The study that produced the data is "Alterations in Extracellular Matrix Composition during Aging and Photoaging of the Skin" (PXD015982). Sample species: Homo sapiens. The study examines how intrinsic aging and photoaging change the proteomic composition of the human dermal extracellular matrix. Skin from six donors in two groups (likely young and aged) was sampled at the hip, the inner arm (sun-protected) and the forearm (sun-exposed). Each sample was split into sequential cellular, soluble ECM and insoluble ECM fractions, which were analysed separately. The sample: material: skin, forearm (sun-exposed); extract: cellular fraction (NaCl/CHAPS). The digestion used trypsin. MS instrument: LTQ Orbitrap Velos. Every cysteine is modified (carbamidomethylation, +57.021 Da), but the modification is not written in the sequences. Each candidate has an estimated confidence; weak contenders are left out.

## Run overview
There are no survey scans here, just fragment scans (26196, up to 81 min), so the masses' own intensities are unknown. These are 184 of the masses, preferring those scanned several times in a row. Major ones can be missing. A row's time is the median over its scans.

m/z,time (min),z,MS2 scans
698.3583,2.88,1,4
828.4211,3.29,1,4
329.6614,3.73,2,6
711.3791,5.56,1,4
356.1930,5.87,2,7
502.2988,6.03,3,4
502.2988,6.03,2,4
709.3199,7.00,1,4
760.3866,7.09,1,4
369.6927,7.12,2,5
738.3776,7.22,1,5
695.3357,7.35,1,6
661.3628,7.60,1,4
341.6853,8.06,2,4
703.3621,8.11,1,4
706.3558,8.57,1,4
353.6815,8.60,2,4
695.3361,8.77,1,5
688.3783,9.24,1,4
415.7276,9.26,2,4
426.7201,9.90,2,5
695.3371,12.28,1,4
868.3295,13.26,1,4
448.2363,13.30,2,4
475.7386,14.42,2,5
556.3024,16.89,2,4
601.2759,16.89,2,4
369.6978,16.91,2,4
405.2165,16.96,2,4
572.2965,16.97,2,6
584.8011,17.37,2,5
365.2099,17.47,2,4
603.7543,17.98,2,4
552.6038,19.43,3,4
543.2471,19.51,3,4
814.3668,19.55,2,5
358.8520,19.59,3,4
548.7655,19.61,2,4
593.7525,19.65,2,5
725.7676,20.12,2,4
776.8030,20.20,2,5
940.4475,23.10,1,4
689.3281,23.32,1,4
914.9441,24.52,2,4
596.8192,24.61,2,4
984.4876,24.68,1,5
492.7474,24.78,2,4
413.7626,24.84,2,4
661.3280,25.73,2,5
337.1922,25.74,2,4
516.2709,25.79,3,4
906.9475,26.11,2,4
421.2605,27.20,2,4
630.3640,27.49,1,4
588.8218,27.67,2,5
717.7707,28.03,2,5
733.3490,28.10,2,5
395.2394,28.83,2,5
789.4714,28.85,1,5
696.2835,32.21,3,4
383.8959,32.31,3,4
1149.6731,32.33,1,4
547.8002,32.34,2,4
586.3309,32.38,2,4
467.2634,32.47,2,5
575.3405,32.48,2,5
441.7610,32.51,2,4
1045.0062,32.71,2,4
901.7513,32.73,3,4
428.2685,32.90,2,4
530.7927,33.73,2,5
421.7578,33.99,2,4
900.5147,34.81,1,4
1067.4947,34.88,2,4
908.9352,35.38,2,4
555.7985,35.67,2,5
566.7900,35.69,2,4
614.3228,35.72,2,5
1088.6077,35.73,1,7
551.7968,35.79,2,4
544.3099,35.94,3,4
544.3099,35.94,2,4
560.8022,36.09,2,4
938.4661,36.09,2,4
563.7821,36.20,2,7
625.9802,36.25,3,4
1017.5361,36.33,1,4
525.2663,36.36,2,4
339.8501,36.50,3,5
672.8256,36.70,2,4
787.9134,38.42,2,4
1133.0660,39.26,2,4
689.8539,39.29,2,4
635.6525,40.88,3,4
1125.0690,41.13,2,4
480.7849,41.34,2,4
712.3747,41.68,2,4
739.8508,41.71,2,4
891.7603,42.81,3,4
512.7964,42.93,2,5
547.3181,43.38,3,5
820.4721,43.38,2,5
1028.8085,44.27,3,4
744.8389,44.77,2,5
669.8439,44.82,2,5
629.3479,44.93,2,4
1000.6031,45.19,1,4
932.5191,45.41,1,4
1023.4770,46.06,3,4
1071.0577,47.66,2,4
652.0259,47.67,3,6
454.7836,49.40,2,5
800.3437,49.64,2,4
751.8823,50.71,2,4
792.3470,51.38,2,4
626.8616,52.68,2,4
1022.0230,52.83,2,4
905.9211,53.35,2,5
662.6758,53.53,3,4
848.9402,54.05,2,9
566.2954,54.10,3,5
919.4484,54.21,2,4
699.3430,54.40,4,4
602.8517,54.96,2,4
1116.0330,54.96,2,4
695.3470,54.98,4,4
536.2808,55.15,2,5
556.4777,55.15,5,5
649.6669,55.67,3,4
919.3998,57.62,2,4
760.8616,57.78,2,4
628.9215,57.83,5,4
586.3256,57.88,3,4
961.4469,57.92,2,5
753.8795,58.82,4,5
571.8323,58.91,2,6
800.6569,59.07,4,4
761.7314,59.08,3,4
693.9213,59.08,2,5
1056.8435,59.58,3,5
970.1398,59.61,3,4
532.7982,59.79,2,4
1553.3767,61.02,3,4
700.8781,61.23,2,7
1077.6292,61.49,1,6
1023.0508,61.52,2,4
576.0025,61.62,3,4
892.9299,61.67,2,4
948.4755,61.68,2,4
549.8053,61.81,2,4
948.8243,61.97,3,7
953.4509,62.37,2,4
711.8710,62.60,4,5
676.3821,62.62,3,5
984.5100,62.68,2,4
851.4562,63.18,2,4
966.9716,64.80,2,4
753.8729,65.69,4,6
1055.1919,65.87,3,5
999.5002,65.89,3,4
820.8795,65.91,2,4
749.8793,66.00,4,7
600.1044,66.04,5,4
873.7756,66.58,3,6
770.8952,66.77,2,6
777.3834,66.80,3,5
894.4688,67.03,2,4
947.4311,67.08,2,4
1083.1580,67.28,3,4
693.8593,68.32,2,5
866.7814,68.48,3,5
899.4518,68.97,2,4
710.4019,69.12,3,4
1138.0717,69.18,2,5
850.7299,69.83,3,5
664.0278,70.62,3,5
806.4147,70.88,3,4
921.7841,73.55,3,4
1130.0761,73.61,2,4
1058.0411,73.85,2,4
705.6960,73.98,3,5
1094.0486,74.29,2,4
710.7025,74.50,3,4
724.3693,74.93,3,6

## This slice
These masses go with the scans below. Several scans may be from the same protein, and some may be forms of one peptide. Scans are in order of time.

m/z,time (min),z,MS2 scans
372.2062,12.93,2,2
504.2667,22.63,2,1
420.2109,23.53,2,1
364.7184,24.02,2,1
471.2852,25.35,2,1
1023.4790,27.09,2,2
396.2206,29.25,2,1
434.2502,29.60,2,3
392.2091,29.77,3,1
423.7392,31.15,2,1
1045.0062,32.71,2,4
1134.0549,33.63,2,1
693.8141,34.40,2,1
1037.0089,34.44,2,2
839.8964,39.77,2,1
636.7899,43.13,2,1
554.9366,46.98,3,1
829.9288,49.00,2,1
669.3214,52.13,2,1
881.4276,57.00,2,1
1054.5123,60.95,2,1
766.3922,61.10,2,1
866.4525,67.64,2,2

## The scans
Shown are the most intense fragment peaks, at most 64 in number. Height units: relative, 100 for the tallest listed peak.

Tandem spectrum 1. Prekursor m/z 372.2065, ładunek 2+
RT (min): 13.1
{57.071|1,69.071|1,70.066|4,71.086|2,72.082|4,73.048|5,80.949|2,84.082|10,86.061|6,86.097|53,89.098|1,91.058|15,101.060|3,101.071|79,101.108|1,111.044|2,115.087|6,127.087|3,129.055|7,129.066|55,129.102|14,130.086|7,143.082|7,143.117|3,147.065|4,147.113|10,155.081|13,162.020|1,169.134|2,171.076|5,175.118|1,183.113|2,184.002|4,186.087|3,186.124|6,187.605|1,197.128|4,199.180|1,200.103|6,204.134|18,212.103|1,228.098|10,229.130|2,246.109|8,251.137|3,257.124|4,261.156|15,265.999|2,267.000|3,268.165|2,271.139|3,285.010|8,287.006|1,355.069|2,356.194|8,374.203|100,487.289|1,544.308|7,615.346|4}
Ion assignments:
m/z 70.07: imm(P)
m/z 84.08: imm(K-17)
m/z 86.10: imm(L/I)
m/z 101.07: a2
m/z 101.11: imm(K)
m/z 115.09: int AA-28
m/z 129.07: b2
m/z 129.10: y1-18
m/z 130.09: y1-17
m/z 143.08: int AA
m/z 147.11: y1
m/z 171.08: int P[+15.9949]G
m/z 186.12: y2-18
m/z 187.61: y4^2+
m/z 200.10: b3
m/z 204.13: y2
m/z 228.10: int P[+15.9949]GG
m/z 229.13: a4
m/z 257.12: b4
m/z 261.16: y3
m/z 356.19: y4-18
m/z 374.20: y4
m/z 487.29: y5
m/z 544.31: y6
m/z 615.35: y7
Sequence: GAAGIP[+15.9949]GGK - 90%
From: Collagen alpha-2(I) chain (COL1A2, P08123)

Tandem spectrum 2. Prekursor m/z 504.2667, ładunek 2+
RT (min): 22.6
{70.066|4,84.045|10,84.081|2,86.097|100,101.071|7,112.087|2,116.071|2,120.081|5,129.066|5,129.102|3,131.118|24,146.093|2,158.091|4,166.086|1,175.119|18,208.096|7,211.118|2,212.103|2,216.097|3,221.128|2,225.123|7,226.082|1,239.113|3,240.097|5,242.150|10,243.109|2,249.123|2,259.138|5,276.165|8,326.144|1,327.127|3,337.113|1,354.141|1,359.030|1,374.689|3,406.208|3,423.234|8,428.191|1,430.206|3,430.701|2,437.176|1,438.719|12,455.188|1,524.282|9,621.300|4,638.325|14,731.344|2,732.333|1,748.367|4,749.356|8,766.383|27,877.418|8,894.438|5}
Ion assignments:
m/z 84.05: imm(Q-17)
m/z 86.10: imm(L/I)
m/z 101.07: imm(Q)
m/z 112.09: imm(R-17)
m/z 120.08: imm(F)
m/z 158.09: y1-17
m/z 175.12: y1
m/z 216.10: int NT
m/z 221.13: int TF-28
m/z 225.12: b2-17
m/z 242.15: b2
m/z 243.11: int QN
m/z 249.12: int TF
m/z 259.14: y2-17
m/z 276.17: y2
m/z 374.69: y6-18^2+
m/z 406.21: y3-17
m/z 423.23: y3
m/z 438.72: y7-18^2+
m/z 524.28: y4
m/z 621.30: y5-17
m/z 638.33: y5
m/z 748.37: y6-18
m/z 749.36: y6-17
m/z 766.38: y6
m/z 877.42: y7-17
m/z 894.44: y7
Sequence: IQQNTFTR - 99%
From: Filamin-A (FLNA, P21333) (or a close relative)

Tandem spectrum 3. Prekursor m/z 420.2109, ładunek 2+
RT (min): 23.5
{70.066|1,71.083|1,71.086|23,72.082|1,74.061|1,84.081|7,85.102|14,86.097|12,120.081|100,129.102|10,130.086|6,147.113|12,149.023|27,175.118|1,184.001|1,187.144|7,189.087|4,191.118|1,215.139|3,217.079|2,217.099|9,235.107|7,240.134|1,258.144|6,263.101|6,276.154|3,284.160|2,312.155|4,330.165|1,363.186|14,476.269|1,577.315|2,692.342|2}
Ion assignments:
m/z 74.06: imm(T)
m/z 84.08: imm(K-17)
m/z 86.10: imm(L/I)
m/z 120.08: imm(F)
m/z 129.10: y1-18
m/z 130.09: y1-17
m/z 147.11: y1
m/z 187.14: int TI-28
m/z 189.09: int DT-28
m/z 215.14: int TI
m/z 217.08: int DT
m/z 235.11: a2
m/z 258.14: y2-18
m/z 263.10: b2
m/z 276.15: y2
m/z 312.16: int DTI-18
m/z 330.17: int DTI
m/z 363.19: y3
m/z 476.27: y4
m/z 577.32: y5
m/z 692.34: y6
Sequence: FDTISEK - 99%
From: Antithrombin-III (SERPINC1, P01008)

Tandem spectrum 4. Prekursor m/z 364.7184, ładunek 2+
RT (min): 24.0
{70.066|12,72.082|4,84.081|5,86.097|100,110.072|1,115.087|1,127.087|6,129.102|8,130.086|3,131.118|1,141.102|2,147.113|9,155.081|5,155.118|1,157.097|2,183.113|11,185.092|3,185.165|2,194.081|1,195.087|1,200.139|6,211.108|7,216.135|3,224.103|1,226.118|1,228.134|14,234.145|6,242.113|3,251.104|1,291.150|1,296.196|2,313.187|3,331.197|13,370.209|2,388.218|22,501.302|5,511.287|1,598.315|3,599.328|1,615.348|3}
Ion assignments:
m/z 70.07: imm(P)
m/z 84.08: imm(K-17)
m/z 86.10: imm(L/I)
m/z 127.09: int GP-28
m/z 129.10: y1-18
m/z 130.09: y1-17
m/z 147.11: y1
m/z 155.08: int GP
m/z 157.10: int PS-28
m/z 185.09: int PS
m/z 200.14: a2
m/z 211.11: b2-17
m/z 216.14: y2-18
m/z 224.10: int GPS-18
m/z 228.13: b2
m/z 234.15: y2
m/z 242.11: int GPS
m/z 313.19: y3-18
m/z 331.20: y3
m/z 370.21: y4-18
m/z 388.22: y4
m/z 501.30: y5
m/z 598.32: y6-17
m/z 615.35: y6
Sequence: LNIGPSK - 99%
From: Collagen alpha-3(VI) chain (COL6A3, P12111)

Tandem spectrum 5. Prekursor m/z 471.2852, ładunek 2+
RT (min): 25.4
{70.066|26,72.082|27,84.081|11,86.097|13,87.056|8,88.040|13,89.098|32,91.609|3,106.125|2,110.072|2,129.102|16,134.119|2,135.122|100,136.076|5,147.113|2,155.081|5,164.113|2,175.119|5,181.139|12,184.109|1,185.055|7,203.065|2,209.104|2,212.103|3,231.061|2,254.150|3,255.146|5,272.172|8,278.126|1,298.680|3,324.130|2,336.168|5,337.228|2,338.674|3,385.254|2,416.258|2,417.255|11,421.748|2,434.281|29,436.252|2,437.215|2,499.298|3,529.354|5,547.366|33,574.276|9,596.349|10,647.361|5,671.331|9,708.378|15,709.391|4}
Ion assignments: no assignments
Sequence: unidentified

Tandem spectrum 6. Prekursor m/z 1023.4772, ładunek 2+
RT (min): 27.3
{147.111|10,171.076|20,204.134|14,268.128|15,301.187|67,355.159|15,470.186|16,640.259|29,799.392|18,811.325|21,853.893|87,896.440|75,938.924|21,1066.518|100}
Ion assignments:
m/z 147.11: y1
m/z 171.08: int P[+15.9949]G
m/z 204.13: y2
m/z 268.13: int P[+15.9949]GP
m/z 301.19: y3
m/z 355.16: int PP[+15.9949]GS
m/z 799.39: y9
m/z 896.44: y10
m/z 1066.52: y12
Sequence: GLP[+15.9949]GPP[+15.9949]GSNGNP[+15.9949]GPP[+15.9949]GPSGSPGK - 30%
From: Collagen alpha-1(III) chain (COL3A1, P02461), if the peptide is right

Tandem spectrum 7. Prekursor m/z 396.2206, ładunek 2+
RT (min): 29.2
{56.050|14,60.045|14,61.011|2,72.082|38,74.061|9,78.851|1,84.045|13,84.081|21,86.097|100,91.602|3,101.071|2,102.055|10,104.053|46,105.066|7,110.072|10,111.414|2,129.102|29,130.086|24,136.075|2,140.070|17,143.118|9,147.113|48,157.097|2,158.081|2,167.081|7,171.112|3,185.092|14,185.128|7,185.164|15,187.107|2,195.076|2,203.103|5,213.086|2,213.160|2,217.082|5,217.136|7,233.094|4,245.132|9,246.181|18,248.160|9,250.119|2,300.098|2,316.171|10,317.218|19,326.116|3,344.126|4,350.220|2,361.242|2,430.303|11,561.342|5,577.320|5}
Ion assignments:
m/z 72.08: imm(V)
m/z 74.06: imm(T)
m/z 84.05: imm(E-18)
m/z 84.08: imm(K-17)
m/z 86.10: imm(L/I)
m/z 102.06: a1
m/z 104.05: imm(M)
m/z 129.10: y1-18
m/z 130.09: y1-17
m/z 143.12: int AV-28
m/z 147.11: y1
m/z 171.11: int AV
m/z 185.13: int LA
m/z 203.10: a2
m/z 213.09: b2-18
m/z 217.14: int ML-28
m/z 233.09: int TM
m/z 245.13: int ML
m/z 246.18: y2
m/z 316.17: int MLA
m/z 317.22: y3
m/z 344.13: b3-18
m/z 430.30: y4
m/z 561.34: y5
Sequence: ETMLAVK - 98%
From: Mast cell carboxypeptidase A (CPA3, P15088) (or a close relative)

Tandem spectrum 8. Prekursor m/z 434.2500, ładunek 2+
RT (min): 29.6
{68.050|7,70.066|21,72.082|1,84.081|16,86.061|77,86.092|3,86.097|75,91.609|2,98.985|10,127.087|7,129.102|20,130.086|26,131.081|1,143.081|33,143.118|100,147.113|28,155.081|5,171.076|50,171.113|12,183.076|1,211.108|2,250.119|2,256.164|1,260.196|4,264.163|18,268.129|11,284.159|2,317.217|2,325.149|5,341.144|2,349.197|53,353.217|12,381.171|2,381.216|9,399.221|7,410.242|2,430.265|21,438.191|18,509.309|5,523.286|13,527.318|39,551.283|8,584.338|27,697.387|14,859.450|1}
Ion assignments:
m/z 70.07: imm(P)
m/z 84.08: imm(K-17)
m/z 86.10: imm(L/I)
m/z 127.09: int GP-28
m/z 129.10: y1-18
m/z 130.09: y1-17
m/z 143.08: int P[+15.9949]G-28
m/z 143.12: a2
m/z 147.11: y1
m/z 155.08: int GP
m/z 171.08: int P[+15.9949]G
m/z 171.11: b2
m/z 211.11: int PP[+15.9949]
m/z 256.16: a3
m/z 260.20: y2
m/z 264.16: y5^2+
m/z 268.13: int P[+15.9949]GP
m/z 284.16: b3
m/z 317.22: y3
m/z 325.15: int GPP[+15.9949]G
m/z 349.20: y7^2+
m/z 430.27: y4
m/z 523.29: a6
m/z 527.32: y5
m/z 551.28: b6
m/z 584.34: y6
m/z 697.39: y7
Sequence: GLP[+15.9949]GPP[+15.9949]GIK - 75%
From: Collagen alpha-1(III) chain (COL3A1, P02461) (or a close relative), if the peptide is right

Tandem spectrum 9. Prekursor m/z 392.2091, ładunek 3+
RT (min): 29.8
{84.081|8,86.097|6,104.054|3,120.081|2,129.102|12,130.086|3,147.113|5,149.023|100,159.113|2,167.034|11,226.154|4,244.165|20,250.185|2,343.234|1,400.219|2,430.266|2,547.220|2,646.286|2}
Ion assignments:
m/z 84.08: imm(K-17)
m/z 104.05: imm(M)
m/z 129.10: y1-18
m/z 130.09: y1-17
m/z 147.11: y1
m/z 226.15: y2-18
m/z 244.17: y2
m/z 343.23: y3
m/z 400.22: b4
m/z 430.27: y4
m/z 646.29: b6
Sequence: VKGDMDVSVPK - 99%
From: Neuroblast differentiation-associated protein AHNAK (AHNAK, Q09666)

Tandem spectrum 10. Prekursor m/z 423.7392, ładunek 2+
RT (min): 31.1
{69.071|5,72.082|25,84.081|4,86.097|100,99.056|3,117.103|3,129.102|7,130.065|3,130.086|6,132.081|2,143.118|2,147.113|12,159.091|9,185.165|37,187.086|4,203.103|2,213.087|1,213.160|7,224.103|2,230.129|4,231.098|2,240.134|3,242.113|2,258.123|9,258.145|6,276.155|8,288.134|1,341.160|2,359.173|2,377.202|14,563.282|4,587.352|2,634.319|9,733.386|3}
Ion assignments:
m/z 72.08: imm(V)
m/z 84.08: imm(K-17)
m/z 86.10: imm(L/I)
m/z 129.10: y1-18
m/z 130.09: y1-17
m/z 147.11: y1
m/z 159.09: imm(W)
m/z 185.17: a2
m/z 203.10: int TE-28
m/z 213.09: int TE-18
m/z 213.16: b2
m/z 230.13: int AW-28
m/z 231.10: int TE
m/z 258.12: int AW
m/z 258.15: y2-18
m/z 276.16: y2
m/z 288.13: int WT
m/z 341.16: int AWT-18
m/z 359.17: int AWT
m/z 377.20: y3
m/z 563.28: y4
m/z 634.32: y5
m/z 733.39: y6
Sequence: IVAWTEK - 99%
From: Mast cell carboxypeptidase A (CPA3, P15088)

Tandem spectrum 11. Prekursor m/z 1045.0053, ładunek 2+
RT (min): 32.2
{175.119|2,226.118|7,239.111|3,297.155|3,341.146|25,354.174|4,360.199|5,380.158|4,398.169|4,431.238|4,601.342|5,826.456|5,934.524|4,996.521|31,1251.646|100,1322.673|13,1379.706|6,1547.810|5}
Ion assignments:
m/z 175.12: y1
m/z 226.12: int PQ
m/z 297.16: int PAGA
m/z 341.15: int PGAD
m/z 360.20: y3
m/z 398.17: int PGADG
m/z 431.24: y4
m/z 601.34: y6
m/z 826.46: y8
m/z 996.52: y10
m/z 1251.65: y13
m/z 1322.67: y14
m/z 1379.71: y15
m/z 1547.81: y17
Sequence: GSPGADGPAGAPGTP[+15.9949]GPQGIAGQR - 40%
From: Collagen alpha-1(I) chain (COL1A1, P02452), if the peptide is right

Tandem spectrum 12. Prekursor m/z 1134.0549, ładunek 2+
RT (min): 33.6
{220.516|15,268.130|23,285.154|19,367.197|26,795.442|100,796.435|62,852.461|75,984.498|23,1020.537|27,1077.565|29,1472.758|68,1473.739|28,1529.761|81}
Ion assignments:
m/z 268.13: int GPP[+15.9949]
m/z 285.15: int QGV
m/z 367.20: int PP[+15.9949]GV
m/z 795.44: y8
m/z 852.46: y9
m/z 1020.54: y11
m/z 1077.57: y12
m/z 1472.76: y17
m/z 1529.76: y18
Sequence: GEGGPP[+15.9949]GVAGPPGGSGPAGPP[+15.9949]GPQGVK - 30%
From: Collagen alpha-1(III) chain (COL3A1, P02461), if the peptide is right

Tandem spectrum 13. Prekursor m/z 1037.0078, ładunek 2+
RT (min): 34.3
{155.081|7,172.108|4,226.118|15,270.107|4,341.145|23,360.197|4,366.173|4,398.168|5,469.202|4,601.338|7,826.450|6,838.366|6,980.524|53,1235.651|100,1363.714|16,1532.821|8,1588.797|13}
Ion assignments:
m/z 155.08: int PG
m/z 226.12: int PQ
m/z 270.11: int DGP
m/z 341.15: int PGAD
m/z 360.20: y3
m/z 398.17: int PGADG
m/z 601.34: y6
m/z 826.45: y8
m/z 838.37: b11
m/z 980.52: y10
m/z 1235.65: y13
m/z 1363.71: y15
m/z 1588.80: y18
Sequence: GSPGADGPAGAPGTPGPQGIAGQR - 90%
From: Collagen alpha-1(I) chain (COL1A1, P02452)

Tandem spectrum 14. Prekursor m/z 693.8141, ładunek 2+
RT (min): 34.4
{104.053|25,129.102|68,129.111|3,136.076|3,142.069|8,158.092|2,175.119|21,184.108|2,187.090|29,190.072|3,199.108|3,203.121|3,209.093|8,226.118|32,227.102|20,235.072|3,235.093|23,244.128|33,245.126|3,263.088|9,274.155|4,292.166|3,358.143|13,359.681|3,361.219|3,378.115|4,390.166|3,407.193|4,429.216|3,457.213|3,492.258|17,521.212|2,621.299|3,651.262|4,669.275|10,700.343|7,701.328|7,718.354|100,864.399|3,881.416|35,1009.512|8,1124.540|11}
Ion assignments:
m/z 104.05: imm(M)
m/z 136.08: imm(Y)
m/z 158.09: y1-17
m/z 175.12: y1
m/z 199.11: int PE-28
m/z 209.09: int PE-18
m/z 227.10: int PE
m/z 235.09: a2
m/z 244.13: int DK
m/z 245.13: y2-17
m/z 263.09: b2
m/z 292.17: int KY
m/z 358.14: int PEM
m/z 359.68: y6^2+
m/z 361.22: y3
m/z 378.12: b3
m/z 390.17: int YPE
m/z 407.19: int DKY
m/z 457.21: int PEMV
m/z 492.26: y4
m/z 621.30: y5
m/z 651.26: b5-18
m/z 669.28: b5
m/z 700.34: y6-18
m/z 701.33: y6-17
m/z 718.35: y6
m/z 864.40: y7-17
m/z 881.42: y7
m/z 1009.51: y8
m/z 1124.54: y9
Sequence: MMDKYPEMVSR - 99%
From: Mast cell carboxypeptidase A (CPA3, P15088)

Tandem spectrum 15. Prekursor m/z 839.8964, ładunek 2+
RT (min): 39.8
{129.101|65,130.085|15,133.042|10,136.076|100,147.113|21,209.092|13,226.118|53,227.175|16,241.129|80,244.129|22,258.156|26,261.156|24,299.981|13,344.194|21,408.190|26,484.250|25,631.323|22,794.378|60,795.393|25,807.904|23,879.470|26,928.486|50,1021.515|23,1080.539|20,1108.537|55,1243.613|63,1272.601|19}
Ion assignments:
m/z 129.10: y1-18
m/z 130.09: y1-17
m/z 136.08: imm(Y)
m/z 147.11: y1
m/z 241.13: b2-17
m/z 244.13: y2-17
m/z 258.16: b2
m/z 261.16: y2
m/z 344.19: y3-64
m/z 408.19: y3
m/z 484.25: b4
m/z 631.32: b5
m/z 794.38: b6
m/z 1021.52: b8
m/z 1080.54: a9
m/z 1108.54: b9
Sequence: TRPEFYLNSYM[+15.9949]NK - 99%
From: Collagen alpha-3(VI) chain (COL6A3, P12111)

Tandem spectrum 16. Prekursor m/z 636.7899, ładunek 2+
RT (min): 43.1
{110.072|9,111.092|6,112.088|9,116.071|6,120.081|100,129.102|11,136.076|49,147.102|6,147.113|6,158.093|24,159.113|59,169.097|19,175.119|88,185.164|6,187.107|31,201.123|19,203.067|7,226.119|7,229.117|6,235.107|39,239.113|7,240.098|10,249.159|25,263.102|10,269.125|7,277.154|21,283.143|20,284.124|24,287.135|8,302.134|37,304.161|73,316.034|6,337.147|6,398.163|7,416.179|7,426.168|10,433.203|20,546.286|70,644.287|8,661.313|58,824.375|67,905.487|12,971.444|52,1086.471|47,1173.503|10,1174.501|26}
Ion assignments:
m/z 112.09: imm(R-17)
m/z 120.08: imm(F)
m/z 136.08: imm(Y)
m/z 158.09: y1-17
m/z 159.11: a2
m/z 169.10: b2-18
m/z 175.12: y1
m/z 187.11: b2
m/z 201.12: int DI-28
m/z 203.07: int SD
m/z 229.12: int DI
m/z 235.11: int DF-28
m/z 263.10: int DF
m/z 284.12: b3-18
m/z 287.14: y2-17
m/z 302.13: b3
m/z 304.16: y2
m/z 416.18: y3-17
m/z 426.17: int DFY
m/z 433.20: y3
m/z 546.29: y4
m/z 644.29: y5-17
m/z 661.31: y5
m/z 824.38: y6
m/z 971.44: y7
m/z 1086.47: y8
m/z 1173.50: y9
Sequence: VSDFYDIEER - 99%
From: Myosin light chain kinase, smooth muscle (MYLK, Q15746)

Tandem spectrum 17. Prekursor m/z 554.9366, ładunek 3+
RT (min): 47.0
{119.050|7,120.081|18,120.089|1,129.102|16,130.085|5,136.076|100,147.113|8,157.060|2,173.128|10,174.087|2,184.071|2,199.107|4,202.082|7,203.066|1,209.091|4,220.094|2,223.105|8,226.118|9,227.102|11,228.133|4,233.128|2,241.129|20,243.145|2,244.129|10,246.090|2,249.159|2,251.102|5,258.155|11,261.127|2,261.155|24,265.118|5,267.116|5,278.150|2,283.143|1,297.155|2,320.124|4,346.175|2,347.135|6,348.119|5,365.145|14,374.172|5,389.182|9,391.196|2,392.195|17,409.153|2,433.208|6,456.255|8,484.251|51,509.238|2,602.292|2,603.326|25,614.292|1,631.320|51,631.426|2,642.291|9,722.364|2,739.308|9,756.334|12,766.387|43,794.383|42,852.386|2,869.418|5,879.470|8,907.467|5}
Relative to scan 15, the neutral mass is about 15.99 Da lighter. Shared peaks include scan 15's b2, b4, b5, b6, y1 and y2. Moved by the same mass: scan 15's y3 to 392.20.
Ion assignments:
m/z 120.08: imm(F)
m/z 129.10: y1-18
m/z 130.09: y1-17
m/z 136.08: imm(Y)
m/z 147.11: y1
m/z 174.09: int NS-28
m/z 184.07: int NS-18
m/z 199.11: int PE-28
m/z 202.08: int NS
m/z 209.09: int PE-18
m/z 227.10: int PE
m/z 228.13: int LN
m/z 241.13: b2-17
m/z 243.15: y2-18
m/z 244.13: y2-17
m/z 246.09: int MN
m/z 251.10: int SY
m/z 258.16: b2
m/z 261.16: y2
m/z 347.14: int NSY-18
m/z 365.15: int NSY
m/z 374.17: int PEF
m/z 389.18: b6-17^2+
m/z 391.20: int YLN
m/z 392.20: y3
m/z 409.15: int YMN
m/z 456.26: a4
m/z 484.25: b4
m/z 603.33: a5
m/z 614.29: b5-17
m/z 631.32: b5
m/z 642.29: y5
m/z 739.31: y6-17
m/z 756.33: y6
m/z 766.39: a6
m/z 794.38: b6
m/z 852.39: y7-17
m/z 869.42: y7
m/z 879.47: a7
m/z 907.47: b7
Sequence: TRPEFYLNSYMNK - 99%
From: Collagen alpha-3(VI) chain (COL6A3, P12111)

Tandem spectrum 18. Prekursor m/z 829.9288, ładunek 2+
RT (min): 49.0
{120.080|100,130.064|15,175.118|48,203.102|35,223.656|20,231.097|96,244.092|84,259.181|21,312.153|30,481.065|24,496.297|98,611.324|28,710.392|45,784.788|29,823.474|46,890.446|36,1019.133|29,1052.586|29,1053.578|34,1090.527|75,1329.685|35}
Ion assignments:
m/z 175.12: y1
m/z 203.10: a2
m/z 231.10: b2
m/z 312.15: b3-18
m/z 496.30: y4
m/z 611.32: y5
m/z 710.39: y6
m/z 823.47: y7
m/z 1052.59: y9
m/z 1329.69: y11
Sequence: TEVNYTQLVDLHAR - 99%
From: Phospholipid hydroperoxide glutathione peroxidase GPX4 (GPX4, P36969)

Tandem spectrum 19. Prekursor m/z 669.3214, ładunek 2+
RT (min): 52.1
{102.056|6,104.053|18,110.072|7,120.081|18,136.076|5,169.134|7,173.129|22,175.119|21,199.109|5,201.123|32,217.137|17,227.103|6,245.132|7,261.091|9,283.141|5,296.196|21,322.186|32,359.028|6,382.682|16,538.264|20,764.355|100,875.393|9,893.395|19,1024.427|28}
Ion assignments:
m/z 102.06: imm(E)
m/z 104.05: imm(M)
m/z 120.08: imm(F)
m/z 173.13: a2
m/z 175.12: y1
m/z 199.11: int EP-28
m/z 201.12: b2
m/z 217.14: int LM-28
m/z 227.10: int EP
m/z 245.13: int LM
m/z 261.09: int ME
m/z 296.20: b3-18
m/z 322.19: y2
m/z 382.68: y6^2+
m/z 538.26: y4
m/z 764.36: y6
m/z 875.39: y7-18
m/z 893.40: y7
m/z 1024.43: y8
Sequence: LSLMEPESEFR - 99%
From: Perilipin-1 (PLIN1, O60240)

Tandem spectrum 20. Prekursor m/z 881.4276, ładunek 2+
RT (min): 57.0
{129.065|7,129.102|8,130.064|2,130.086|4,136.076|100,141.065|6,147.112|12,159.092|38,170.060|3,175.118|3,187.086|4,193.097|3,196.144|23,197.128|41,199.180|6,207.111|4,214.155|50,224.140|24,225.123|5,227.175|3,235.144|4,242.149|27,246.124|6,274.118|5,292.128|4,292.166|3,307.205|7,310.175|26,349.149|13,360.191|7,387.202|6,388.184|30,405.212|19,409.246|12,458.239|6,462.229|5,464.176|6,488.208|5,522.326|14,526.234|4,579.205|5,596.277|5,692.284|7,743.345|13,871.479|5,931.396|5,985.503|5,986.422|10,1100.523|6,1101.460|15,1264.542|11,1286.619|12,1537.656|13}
Ion assignments:
m/z 129.10: y1-18
m/z 130.09: y1-17
m/z 136.08: imm(Y)
m/z 147.11: y1
m/z 159.09: imm(W)
m/z 214.16: a2
m/z 224.14: b2-18
m/z 225.12: b2-17
m/z 242.15: b2
m/z 292.13: int YQ
m/z 292.17: y2-18
m/z 310.18: y2
m/z 349.15: int GYQ
m/z 387.20: b3-18
m/z 388.18: b3-17
m/z 405.21: b3
m/z 409.25: y3
m/z 458.24: b4-18
m/z 464.18: int DGYQ
m/z 522.33: y4
m/z 931.40: b8-18
m/z 985.50: y8
m/z 1100.52: y9
m/z 1286.62: y10
Sequence: QLYAWDDGYQIVYK - 99%
From: Olfactomedin-like protein 3 (OLFML3, Q9NRN5)

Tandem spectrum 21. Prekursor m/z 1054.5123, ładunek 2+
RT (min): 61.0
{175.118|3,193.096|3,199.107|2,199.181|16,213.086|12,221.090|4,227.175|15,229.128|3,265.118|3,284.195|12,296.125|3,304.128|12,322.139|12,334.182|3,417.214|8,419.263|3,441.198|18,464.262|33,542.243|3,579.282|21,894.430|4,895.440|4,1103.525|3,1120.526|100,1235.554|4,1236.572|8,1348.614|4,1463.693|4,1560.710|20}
Ion assignments:
m/z 175.12: y1
m/z 193.10: int GY-28
m/z 199.11: int TP
m/z 199.18: a2
m/z 213.09: int PD
m/z 221.09: int GY
m/z 227.18: b2
m/z 229.13: y2-17
m/z 265.12: int YT
m/z 284.20: b3
m/z 304.13: int GYT-18
m/z 322.14: int GYT
m/z 441.20: int PDLD
m/z 464.26: y4
m/z 542.24: int PETVD
m/z 579.28: y5
m/z 894.43: y8
m/z 1120.53: y10
m/z 1235.55: y11
m/z 1348.61: y12
m/z 1560.71: y14
Sequence: IIGYTPDLDPETVDDAFAR - 99%
From: 72 kDa type IV collagenase (MMP2, P08253)

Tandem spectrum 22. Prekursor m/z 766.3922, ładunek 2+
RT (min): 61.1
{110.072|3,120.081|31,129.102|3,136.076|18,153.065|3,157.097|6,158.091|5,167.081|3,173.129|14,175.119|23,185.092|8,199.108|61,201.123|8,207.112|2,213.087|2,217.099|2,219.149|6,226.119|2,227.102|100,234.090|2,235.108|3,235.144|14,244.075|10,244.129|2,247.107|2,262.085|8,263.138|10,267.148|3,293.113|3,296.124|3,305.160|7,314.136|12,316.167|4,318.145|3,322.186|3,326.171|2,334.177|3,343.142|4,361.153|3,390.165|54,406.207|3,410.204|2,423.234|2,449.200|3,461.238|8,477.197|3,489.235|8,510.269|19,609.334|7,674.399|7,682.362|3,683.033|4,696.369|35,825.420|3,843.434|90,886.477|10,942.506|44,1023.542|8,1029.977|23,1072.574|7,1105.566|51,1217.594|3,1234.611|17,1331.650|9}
Ion assignments:
m/z 120.08: imm(F)
m/z 136.08: imm(Y)
m/z 157.10: int SP-28
m/z 158.09: y1-17
m/z 167.08: int SP-18
m/z 173.13: a2
m/z 175.12: y1
m/z 185.09: int SP
m/z 199.11: int PE-28
m/z 201.12: b2
m/z 207.11: int FS-28
m/z 217.10: int FS-18
m/z 227.10: int PE
m/z 235.11: int FS
m/z 235.14: int YV-28
m/z 263.14: int YV
m/z 293.11: int EY
m/z 296.12: int SPE-18
m/z 305.16: y2-17
m/z 314.14: int SPE
m/z 316.17: int VFS-18
m/z 322.19: y2
m/z 334.18: int VFS
m/z 390.17: int PEY
m/z 406.21: y3-17
m/z 410.20: int YVF
m/z 423.23: y3
m/z 477.20: int SPEY
m/z 489.24: int PEYV
m/z 510.27: y4
m/z 609.33: y5
m/z 696.37: y6
m/z 825.42: y7-18
m/z 843.43: y7
m/z 942.51: y8
m/z 1105.57: y9
m/z 1217.59: y10-17
m/z 1234.61: y10
m/z 1331.65: y11
Sequence: LSPEYVFSVSTFR - 99%
From: Collagen alpha-3(VI) chain (COL6A3, P12111)

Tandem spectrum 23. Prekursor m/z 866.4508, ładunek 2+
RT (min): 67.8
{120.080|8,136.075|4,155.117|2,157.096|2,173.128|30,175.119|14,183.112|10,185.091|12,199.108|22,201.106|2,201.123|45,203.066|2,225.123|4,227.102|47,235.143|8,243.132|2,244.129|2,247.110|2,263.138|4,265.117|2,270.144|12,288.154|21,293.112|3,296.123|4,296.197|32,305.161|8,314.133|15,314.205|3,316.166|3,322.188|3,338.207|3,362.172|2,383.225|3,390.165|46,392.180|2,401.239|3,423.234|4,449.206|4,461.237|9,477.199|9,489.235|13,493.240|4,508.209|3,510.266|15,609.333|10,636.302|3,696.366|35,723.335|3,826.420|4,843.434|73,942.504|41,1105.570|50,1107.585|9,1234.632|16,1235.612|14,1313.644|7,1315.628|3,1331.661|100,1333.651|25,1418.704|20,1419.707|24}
Compared with scan 22, this peptide measures about 200.12 Da heavier. Shared peaks include scan 22's y3, y4, y5, y6, y7, y8, y9 and y11.
Ion assignments:
m/z 120.08: imm(F)
m/z 136.08: imm(Y)
m/z 157.10: int SP-28
m/z 173.13: a2
m/z 175.12: y1
m/z 183.11: b2-18
m/z 185.09: int SP
m/z 199.11: int PE-28
m/z 201.12: b2
m/z 227.10: int PE
m/z 235.14: int YV-28
m/z 263.14: int YV
m/z 265.12: int EY-28
m/z 270.14: int SLS-18
m/z 288.15: int SLS
m/z 293.11: int EY
m/z 296.12: int SPE-18
m/z 296.20: b3-18
m/z 305.16: y2-17
m/z 314.13: int SPE
m/z 314.21: b3
m/z 322.19: y2
m/z 383.23: b4-18
m/z 390.17: int PEY
m/z 392.18: int EYV
m/z 401.24: b4
m/z 423.23: y3
m/z 477.20: int SPEY
m/z 489.24: int PEYV
m/z 493.24: y4-17
m/z 510.27: y4
m/z 609.33: y5
m/z 636.30: int PEYVF
m/z 696.37: y6
m/z 723.34: int PEYVFS
m/z 843.43: y7
m/z 942.50: y8
m/z 1105.57: y9
m/z 1313.64: y11-18
m/z 1331.66: y11
m/z 1418.70: y12
m/z 1419.71: y12 M+1
Sequence: ISLSPEYVFSVSTFR - 99%
From: Collagen alpha-3(VI) chain (COL6A3, P12111)

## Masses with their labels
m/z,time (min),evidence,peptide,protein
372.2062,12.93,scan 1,GAAGIP[+15.9949]GGK,COL1A2
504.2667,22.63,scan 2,IQQNTFTR,FLNA (or a close relative)
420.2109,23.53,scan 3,FDTISEK,SERPINC1
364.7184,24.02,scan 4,LNIGPSK,COL6A3
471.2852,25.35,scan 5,not assigned,-
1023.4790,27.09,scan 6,GLP[+15.9949]GPP[+15.9949]GSNGNP[+15.9949]GPP[+15.9949]GPSGSPGK (only a guess),"COL3A1, if the peptide is right"
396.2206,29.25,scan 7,ETMLAVK,CPA3 (or a close relative)
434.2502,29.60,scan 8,GLP[+15.9949]GPP[+15.9949]GIK (uncertain),"COL3A1 (or a close relative), if the peptide is right"
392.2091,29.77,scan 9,VKGDMDVSVPK,AHNAK
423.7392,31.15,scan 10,IVAWTEK,CPA3
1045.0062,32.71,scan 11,GSPGADGPAGAPGTP[+15.9949]GPQGIAGQR (only a guess),"COL1A1, if the peptide is right"
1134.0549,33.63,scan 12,GEGGPP[+15.9949]GVAGPPGGSGPAGPP[+15.9949]GPQGVK (only a guess),"COL3A1, if the peptide is right"
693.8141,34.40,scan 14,MMDKYPEMVSR,CPA3
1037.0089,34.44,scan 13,GSPGADGPAGAPGTPGPQGIAGQR,COL1A1
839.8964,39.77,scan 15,TRPEFYLNSYM[+15.9949]NK,COL6A3
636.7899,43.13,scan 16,VSDFYDIEER,MYLK
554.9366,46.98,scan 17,TRPEFYLNSYMNK,COL6A3
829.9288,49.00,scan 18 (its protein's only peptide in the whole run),TEVNYTQLVDLHAR,GPX4 (rests on one peptide)
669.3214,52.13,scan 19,LSLMEPESEFR,PLIN1
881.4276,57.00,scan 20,QLYAWDDGYQIVYK,OLFML3
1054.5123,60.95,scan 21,IIGYTPDLDPETVDDAFAR,MMP2
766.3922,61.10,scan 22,LSPEYVFSVSTFR,COL6A3
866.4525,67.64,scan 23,ISLSPEYVFSVSTFR,COL6A3

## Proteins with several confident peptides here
- Scans 4, 15, 17, 22 and 23: 4 peptides of Collagen alpha-3(VI) chain (COL6A3, P12111). These scans cover residues 1076-1088, 1381-1395 and 1466-1472 of its 3177 residues.
- Scans 7, 10 and 14: 3 peptides of Mast cell carboxypeptidase A (CPA3, P15088). These scans cover residues 125-142 and 400-406 of its 417 residues. 1 of the peptides could also come from a close relative.